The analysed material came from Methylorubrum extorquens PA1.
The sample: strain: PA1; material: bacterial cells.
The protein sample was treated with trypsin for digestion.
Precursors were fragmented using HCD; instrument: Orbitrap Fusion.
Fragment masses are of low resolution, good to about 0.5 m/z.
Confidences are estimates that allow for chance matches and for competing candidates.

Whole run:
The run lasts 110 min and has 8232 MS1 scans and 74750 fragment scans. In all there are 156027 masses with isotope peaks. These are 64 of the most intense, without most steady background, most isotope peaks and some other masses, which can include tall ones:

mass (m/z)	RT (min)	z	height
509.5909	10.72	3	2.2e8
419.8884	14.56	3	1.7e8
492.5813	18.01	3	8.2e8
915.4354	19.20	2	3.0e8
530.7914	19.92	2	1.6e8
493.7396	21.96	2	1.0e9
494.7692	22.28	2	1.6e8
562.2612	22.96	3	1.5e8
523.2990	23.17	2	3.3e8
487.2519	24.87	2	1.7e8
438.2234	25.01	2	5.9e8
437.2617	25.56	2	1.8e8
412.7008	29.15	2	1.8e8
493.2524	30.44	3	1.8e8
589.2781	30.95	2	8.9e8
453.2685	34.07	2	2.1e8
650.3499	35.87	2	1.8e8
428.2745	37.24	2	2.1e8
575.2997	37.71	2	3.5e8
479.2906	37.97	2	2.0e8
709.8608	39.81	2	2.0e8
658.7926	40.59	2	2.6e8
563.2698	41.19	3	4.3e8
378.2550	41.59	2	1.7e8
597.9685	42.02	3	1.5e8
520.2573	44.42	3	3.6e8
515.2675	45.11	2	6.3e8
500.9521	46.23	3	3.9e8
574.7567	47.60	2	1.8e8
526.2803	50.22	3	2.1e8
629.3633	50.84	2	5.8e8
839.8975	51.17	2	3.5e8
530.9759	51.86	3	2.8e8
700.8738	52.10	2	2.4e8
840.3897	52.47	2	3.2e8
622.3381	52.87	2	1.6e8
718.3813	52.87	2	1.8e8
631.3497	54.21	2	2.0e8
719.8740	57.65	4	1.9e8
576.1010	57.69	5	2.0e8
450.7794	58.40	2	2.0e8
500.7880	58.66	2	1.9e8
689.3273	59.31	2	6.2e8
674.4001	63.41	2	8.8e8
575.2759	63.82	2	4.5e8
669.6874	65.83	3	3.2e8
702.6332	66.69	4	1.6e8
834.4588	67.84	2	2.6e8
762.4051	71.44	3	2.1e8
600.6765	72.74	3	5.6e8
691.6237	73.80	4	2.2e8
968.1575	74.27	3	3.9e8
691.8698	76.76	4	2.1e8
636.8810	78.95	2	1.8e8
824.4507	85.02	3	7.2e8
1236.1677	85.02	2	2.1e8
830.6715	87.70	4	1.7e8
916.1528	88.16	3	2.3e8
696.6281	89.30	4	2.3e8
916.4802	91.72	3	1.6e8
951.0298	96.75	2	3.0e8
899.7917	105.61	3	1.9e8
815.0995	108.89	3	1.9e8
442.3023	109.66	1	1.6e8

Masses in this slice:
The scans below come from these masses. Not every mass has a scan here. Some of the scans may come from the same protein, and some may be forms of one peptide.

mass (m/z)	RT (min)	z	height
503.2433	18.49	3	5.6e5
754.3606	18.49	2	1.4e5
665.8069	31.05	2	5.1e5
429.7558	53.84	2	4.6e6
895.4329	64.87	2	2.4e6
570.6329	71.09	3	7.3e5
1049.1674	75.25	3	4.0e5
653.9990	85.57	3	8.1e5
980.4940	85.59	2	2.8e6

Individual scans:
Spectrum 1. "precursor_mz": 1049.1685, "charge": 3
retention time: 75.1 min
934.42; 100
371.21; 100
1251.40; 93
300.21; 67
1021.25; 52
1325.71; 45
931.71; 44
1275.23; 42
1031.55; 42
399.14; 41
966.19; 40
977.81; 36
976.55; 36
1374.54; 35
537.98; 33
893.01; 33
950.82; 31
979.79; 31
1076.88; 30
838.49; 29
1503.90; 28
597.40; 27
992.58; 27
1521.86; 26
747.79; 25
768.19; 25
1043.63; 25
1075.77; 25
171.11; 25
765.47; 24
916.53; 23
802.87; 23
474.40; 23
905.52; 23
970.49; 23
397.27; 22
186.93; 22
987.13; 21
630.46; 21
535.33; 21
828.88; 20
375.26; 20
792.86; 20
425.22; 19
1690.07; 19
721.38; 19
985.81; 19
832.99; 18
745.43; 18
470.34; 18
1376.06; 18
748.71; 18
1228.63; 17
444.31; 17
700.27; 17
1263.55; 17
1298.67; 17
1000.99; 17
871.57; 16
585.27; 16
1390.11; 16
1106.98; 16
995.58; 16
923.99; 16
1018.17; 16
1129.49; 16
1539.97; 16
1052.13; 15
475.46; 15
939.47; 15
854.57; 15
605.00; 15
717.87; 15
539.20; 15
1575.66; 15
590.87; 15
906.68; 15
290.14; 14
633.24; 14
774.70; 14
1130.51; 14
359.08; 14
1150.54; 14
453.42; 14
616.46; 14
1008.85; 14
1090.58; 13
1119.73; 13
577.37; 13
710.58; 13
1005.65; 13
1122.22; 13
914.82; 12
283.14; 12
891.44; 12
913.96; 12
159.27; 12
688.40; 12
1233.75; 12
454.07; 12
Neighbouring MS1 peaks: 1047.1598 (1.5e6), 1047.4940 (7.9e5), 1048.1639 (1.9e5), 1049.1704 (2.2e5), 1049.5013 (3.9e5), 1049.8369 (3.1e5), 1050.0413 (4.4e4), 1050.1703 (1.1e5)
First choice: GEIVVVTDDDDRENEGDLVVAASLC(+57.02)TPEK
Est. probability: 90%
Next best: -
Protein: 3,4-dihydroxy-2-butanone 4-phosphate synthase (ribAB, A0A2N9APT2, Methylorubrum extorquens)
Ion assignments: 300.21 is b3, 399.14 is b4, 453.42 is y8(2+), 470.34 is a5, 474.40 is y4, 597.40 is b6, 905.52 is y8, 906.68 is y8 iso1, 916.53 is y17(2+) or y25(3+), 976.55 is y9, 1052.13 is y19(2+), 1275.23 is y23(2+), 1374.54 is y25(2+)

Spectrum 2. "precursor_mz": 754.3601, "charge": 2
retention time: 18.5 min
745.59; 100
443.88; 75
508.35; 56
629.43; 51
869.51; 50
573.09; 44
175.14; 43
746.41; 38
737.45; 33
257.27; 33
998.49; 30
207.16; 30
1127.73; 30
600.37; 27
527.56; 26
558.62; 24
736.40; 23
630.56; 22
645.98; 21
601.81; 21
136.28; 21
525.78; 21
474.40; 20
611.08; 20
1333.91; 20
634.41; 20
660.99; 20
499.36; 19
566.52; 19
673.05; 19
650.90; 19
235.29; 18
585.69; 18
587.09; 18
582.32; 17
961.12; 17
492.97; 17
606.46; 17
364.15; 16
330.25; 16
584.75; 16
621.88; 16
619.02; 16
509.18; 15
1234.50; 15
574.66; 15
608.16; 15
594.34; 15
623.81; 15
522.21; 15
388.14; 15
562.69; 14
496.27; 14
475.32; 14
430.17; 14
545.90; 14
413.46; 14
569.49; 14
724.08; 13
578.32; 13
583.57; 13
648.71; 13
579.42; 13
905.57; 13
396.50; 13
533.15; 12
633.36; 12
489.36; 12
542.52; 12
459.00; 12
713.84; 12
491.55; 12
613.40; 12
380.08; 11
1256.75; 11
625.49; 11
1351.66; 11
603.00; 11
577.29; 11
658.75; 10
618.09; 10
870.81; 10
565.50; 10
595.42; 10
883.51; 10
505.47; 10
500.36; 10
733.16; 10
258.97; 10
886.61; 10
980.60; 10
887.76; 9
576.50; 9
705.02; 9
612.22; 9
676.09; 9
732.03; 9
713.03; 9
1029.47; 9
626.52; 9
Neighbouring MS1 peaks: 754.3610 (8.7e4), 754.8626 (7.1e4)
First choice: YAEEEGAEAQRVR
Est. probability: 99%
Next best: -
Protein: 3,4-dihydroxy-2-butanone 4-phosphate synthase (ribAB, A0A2N9APT2, Methylorubrum extorquens)
Ion assignments: 175.14 is y1, 207.16 is a2, 235.29 is b2, 257.27 is y2-NH3, 364.15 is b3, 380.08 is y6(2+), 443.88 is y8(2+), 508.35 is y9(2+), 558.62 is y4, 573.09 is y10(2+), 594.34 is a5, 629.43 is y5, 630.56 is y5 iso1, 673.05 is y12(2+), 745.59 is prec-H2O(2+), 886.61 is y8, 1234.50 is b11, 1333.91 is b12

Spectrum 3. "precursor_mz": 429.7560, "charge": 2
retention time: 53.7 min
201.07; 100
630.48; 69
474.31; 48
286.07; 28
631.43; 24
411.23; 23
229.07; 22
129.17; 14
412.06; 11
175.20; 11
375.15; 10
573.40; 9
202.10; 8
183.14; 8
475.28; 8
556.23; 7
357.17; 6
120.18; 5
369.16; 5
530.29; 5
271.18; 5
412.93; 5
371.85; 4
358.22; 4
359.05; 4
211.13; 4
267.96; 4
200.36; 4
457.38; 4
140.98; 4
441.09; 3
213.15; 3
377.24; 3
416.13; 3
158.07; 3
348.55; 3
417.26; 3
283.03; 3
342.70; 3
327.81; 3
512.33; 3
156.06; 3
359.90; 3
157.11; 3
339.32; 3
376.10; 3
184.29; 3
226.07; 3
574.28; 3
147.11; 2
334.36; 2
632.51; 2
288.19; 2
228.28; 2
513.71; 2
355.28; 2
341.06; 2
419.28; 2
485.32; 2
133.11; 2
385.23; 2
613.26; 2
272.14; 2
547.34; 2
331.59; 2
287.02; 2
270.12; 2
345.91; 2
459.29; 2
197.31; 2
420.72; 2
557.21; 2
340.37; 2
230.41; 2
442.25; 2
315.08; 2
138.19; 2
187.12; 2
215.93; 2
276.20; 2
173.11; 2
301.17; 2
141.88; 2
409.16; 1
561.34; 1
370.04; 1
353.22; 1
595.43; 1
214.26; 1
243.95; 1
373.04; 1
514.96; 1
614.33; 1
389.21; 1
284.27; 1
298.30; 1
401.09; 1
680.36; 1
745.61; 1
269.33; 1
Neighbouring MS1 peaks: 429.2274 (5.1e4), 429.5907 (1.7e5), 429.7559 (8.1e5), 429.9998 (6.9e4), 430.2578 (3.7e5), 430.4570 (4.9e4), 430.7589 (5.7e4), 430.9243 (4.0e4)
First choice: DLGVVSIR
Est. probability: 99%
Next best: -
Protein: 3,4-dihydroxy-2-butanone 4-phosphate synthase (ribAB, A0A2N9APT2, Methylorubrum extorquens)
Ion assignments: 158.07 is y1-NH3, 175.20 is y1, 201.07 is a2, 211.13 is b2-H2O, 229.07 is b2, 271.18 is y2-NH3, 286.07 is b3, 288.19 is y2, 375.15 is y3, 376.10 is y3 iso1, 385.23 is b4, 474.31 is y4, 475.28 is y4 iso1, 573.40 is y5, 574.28 is y5 iso1, 630.48 is y6, 631.43 is y6 iso1

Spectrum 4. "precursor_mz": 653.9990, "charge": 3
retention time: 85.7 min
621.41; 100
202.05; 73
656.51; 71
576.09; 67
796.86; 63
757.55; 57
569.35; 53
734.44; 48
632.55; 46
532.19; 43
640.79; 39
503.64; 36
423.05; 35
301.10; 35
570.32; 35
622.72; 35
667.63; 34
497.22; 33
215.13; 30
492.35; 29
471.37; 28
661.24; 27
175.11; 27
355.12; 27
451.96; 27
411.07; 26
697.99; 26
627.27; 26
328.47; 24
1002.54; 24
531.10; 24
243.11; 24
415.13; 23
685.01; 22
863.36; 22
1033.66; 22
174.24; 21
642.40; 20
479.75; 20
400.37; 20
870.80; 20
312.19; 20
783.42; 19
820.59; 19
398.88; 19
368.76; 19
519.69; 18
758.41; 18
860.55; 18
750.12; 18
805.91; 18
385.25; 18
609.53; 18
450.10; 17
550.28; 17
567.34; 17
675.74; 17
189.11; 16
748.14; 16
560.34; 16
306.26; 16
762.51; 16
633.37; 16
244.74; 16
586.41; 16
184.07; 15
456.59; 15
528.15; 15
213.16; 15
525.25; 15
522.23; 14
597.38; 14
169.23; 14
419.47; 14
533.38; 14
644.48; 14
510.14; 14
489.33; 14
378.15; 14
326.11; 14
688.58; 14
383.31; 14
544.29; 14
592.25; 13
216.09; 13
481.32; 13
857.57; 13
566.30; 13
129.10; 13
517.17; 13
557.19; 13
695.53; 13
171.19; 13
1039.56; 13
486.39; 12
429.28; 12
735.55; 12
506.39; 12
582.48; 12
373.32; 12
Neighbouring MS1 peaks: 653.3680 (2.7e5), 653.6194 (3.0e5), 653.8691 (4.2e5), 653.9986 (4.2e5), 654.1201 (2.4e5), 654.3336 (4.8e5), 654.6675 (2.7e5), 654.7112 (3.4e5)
First choice: SNVVADVIEGGGQIESVMR
Est. probability: 99%
Next best: -
Protein: 3,4-dihydroxy-2-butanone 4-phosphate synthase (ribAB, A0A2N9APT2, Methylorubrum extorquens)
Ion assignments: 175.11 is y1, 184.07 is b2-H2O, 202.05 is b2, 301.10 is b3, 306.26 is y2, 400.37 is b4, 471.37 is b5, 492.35 is y4, 569.35 is b6-NH3, 586.41 is b6, 621.41 is y5, 734.44 is y6, 735.55 is y6 iso1, 1033.66 is y10

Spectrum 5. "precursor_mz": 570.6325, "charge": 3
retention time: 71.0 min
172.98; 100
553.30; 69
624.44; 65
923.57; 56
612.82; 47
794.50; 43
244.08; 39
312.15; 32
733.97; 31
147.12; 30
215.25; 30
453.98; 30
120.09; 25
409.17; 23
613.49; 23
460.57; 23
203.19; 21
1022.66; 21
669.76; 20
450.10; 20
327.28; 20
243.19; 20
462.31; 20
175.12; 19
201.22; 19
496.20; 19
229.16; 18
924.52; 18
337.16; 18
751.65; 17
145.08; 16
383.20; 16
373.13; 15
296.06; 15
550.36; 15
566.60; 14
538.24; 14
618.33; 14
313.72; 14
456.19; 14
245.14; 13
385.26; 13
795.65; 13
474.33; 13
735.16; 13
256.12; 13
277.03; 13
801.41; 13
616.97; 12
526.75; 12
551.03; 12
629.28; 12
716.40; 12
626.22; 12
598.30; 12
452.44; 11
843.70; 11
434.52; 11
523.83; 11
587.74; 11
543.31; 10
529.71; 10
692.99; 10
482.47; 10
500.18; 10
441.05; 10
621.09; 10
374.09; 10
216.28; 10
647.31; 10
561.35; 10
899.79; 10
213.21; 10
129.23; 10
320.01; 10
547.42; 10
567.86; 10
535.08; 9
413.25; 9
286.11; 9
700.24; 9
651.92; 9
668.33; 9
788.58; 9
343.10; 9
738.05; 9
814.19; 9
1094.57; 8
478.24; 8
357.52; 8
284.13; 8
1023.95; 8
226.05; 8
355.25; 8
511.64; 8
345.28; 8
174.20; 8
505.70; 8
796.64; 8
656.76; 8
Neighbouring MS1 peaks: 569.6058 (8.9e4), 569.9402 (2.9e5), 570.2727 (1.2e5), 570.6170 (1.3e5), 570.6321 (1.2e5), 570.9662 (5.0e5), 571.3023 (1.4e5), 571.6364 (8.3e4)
First choice: DGAEITTVEGLAGLAHR
Est. probability: 99%
Next best: -
Protein: (2Fe-2S)-binding protein (BK022_15770, A0A1S1NYV0, Methylorubrum extorquens)
Ion assignments: 145.08 is a2, 172.98 is b2, 175.12 is y1, 226.05 is b3-H2O, 244.08 is b3, 312.15 is y2, 373.13 is b4, 383.20 is y3, 462.31 is y9(2+), 553.30 is y5, 612.82 is y12(2+), 624.44 is y6, 733.97 is y14(2+), 794.50 is y8, 795.65 is y8 iso1, 923.57 is y9, 924.52 is y9 iso1, 1022.66 is y10

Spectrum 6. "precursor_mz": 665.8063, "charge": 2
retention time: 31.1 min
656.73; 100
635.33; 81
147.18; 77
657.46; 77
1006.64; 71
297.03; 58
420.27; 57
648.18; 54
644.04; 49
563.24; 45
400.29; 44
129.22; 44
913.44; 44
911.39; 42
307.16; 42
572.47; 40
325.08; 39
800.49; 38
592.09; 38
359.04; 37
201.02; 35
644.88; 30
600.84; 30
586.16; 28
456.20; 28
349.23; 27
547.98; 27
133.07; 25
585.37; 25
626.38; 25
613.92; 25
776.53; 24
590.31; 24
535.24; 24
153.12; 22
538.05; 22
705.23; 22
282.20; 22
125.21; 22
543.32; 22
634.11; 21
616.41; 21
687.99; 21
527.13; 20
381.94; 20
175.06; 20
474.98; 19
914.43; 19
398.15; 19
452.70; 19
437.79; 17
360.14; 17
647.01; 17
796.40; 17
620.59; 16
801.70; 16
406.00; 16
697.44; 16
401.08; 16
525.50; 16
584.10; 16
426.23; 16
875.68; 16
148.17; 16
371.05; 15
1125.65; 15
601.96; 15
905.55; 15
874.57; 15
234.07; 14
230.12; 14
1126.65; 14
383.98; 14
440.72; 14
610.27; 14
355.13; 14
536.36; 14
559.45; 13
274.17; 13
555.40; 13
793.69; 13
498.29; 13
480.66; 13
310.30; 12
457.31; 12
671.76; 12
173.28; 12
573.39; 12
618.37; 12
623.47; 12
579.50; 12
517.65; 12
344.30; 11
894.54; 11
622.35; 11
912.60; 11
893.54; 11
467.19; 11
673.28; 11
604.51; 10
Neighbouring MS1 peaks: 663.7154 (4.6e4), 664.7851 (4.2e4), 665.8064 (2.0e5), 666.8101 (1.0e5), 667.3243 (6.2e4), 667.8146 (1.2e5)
First choice: (+43.01)-SGHTEAAVDLC(+57.02)K
Est. probability: 80%
Next best: -
Protein: 3,4-dihydroxy-2-butanone 4-phosphate synthase (ribAB, A0A2N9APT2, Methylorubrum extorquens), if the peptide is right
Ion assignments: 129.22 is y1-H2O, 147.18 is y1, 297.03 is a3, 307.16 is y2, 325.08 is b3, 420.27 is y3, 426.23 is b4, 535.24 is y4, 572.47 is y10(2+), 600.84 is y11(2+), 656.73 is prec-H2O(2+), 776.53 is y7, 796.40 is b8, 905.55 is y8, 911.39 is b9, 1006.64 is y9

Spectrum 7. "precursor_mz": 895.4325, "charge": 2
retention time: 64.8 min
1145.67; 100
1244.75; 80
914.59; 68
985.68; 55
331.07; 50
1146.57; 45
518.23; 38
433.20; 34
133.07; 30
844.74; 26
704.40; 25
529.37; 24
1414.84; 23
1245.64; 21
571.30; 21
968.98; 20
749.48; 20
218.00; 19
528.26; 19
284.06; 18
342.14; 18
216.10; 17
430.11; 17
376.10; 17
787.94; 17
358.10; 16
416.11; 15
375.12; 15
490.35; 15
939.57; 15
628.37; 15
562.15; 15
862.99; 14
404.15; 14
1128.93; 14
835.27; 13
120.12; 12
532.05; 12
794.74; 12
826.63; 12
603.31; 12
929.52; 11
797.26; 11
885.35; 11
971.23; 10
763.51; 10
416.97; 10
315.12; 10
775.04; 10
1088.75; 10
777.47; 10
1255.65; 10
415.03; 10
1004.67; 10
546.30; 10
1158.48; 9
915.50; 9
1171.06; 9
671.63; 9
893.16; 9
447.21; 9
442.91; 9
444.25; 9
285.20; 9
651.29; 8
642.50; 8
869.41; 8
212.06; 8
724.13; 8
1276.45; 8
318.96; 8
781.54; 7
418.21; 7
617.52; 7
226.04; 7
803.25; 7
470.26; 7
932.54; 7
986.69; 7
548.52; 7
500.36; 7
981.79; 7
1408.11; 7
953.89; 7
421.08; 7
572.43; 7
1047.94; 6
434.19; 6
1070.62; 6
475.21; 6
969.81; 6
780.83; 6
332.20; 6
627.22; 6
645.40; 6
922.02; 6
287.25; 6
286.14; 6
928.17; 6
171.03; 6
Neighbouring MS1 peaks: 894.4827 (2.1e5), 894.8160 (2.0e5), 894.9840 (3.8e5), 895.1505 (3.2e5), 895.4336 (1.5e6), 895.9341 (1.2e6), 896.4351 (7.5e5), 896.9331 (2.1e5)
First choice: NTC(+57.02)GIVC(+57.02)APITLDEAR
Est. probability: 99%
Next best: -
Protein: 3,4-dihydroxy-2-butanone 4-phosphate synthase (ribAB, A0A2N9APT2, Methylorubrum extorquens)
Ion assignments: 216.10 is b2, 376.10 is b3, 433.20 is b4, 434.19 is b4 iso1, 490.35 is y4, 518.23 is a5, 528.26 is b5-H2O, 529.37 is b5-NH3, 546.30 is b5, 603.31 is y5, 617.52 is a6, 628.37 is b6-NH3, 645.40 is b6, 704.40 is y6, 777.47 is a7, 787.94 is y14(2+), 914.59 is y8, 915.50 is y8 iso1, 985.68 is y9, 986.69 is y9 iso1, 1145.67 is y10, 1146.57 is y10 iso1, 1244.75 is y11, 1245.64 is y11 iso1, 1414.84 is y13

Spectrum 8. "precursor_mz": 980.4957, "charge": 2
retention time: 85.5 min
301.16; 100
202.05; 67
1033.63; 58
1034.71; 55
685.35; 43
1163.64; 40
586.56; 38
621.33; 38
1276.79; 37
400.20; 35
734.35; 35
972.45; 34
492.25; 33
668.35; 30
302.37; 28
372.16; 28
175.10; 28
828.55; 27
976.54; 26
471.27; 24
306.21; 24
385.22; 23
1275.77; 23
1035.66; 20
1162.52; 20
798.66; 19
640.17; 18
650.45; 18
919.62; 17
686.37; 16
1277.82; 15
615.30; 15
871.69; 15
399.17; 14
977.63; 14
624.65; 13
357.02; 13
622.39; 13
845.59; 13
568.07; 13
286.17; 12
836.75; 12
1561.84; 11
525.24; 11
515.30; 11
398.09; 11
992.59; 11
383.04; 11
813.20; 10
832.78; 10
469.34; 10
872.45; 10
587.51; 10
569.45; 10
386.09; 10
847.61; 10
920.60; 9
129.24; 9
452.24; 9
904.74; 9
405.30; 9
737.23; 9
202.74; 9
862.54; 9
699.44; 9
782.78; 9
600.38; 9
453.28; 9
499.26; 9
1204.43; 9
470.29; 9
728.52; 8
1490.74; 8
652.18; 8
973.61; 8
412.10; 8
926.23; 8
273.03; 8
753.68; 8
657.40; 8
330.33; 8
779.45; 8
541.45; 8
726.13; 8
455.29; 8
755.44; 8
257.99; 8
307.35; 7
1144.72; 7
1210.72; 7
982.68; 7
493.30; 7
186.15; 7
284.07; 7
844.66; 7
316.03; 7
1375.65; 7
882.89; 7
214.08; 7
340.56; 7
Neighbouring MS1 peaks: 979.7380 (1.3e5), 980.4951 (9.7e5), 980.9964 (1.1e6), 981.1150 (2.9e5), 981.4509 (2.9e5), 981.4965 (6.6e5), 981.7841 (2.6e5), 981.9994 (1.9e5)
Same neutral mass as scan 4, at another charge and at about the same time. Recurring here: scan 4's b4, b5, y1, y2, y4, y5, y6 and y10.
First choice: SNVVADVIEGGGQIESVMR
Est. probability: 99%
Next best: -
Protein: 3,4-dihydroxy-2-butanone 4-phosphate synthase (ribAB, A0A2N9APT2, Methylorubrum extorquens)
Ion assignments: 175.10 is y1, 202.05 is b2, 284.07 is b3-NH3, 301.16 is b3, 306.21 is y2, 372.16 is a4, 400.20 is b4, 405.30 is y3, 471.27 is b5, 492.25 is y4, 493.30 is y4 iso1, 621.33 is y5, 622.39 is y5 iso1, 657.40 is a7, 668.35 is b7-NH3, 685.35 is b7, 686.37 is b7 iso1, 734.35 is y6, 862.54 is y7, 919.62 is y8, 920.60 is y8 iso1, 972.45 is prec-NH3(2+), 976.54 is y9, 977.63 is y9 iso1, 1033.63 is y10, 1162.52 is y11, 1275.77 is y12

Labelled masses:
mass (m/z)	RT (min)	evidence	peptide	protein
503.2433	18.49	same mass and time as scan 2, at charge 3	YAEEEGAEAQRVR	ribAB
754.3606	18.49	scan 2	YAEEEGAEAQRVR	ribAB
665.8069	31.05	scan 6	(+43.01)-SGHTEAAVDLC(+57.02)K (uncertain)	ribAB, if the peptide is right
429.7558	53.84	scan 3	DLGVVSIR	ribAB
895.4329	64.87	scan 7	NTC(+57.02)GIVC(+57.02)APITLDEAR	ribAB
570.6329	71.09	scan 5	DGAEITTVEGLAGLAHR	(2Fe-2S)-binding protein (A0A1S1NYV0)
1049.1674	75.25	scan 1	GEIVVVTDDDDRENEGDLVVAASLC(+57.02)TPEK	ribAB
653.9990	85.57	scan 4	SNVVADVIEGGGQIESVMR	ribAB
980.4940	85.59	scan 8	SNVVADVIEGGGQIESVMR	ribAB

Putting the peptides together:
- Scans 1, 2, 3, 4, 7 and 8: 5 peptides of 3,4-dihydroxy-2-butanone 4-phosphate synthase (ribAB, A0A2N9APT2, Methylorubrum extorquens). These scans cover residues 37-65, 72-87, 277-295, 320-332 and 346-353 of its 380 residues. Scan 6 may belong here too.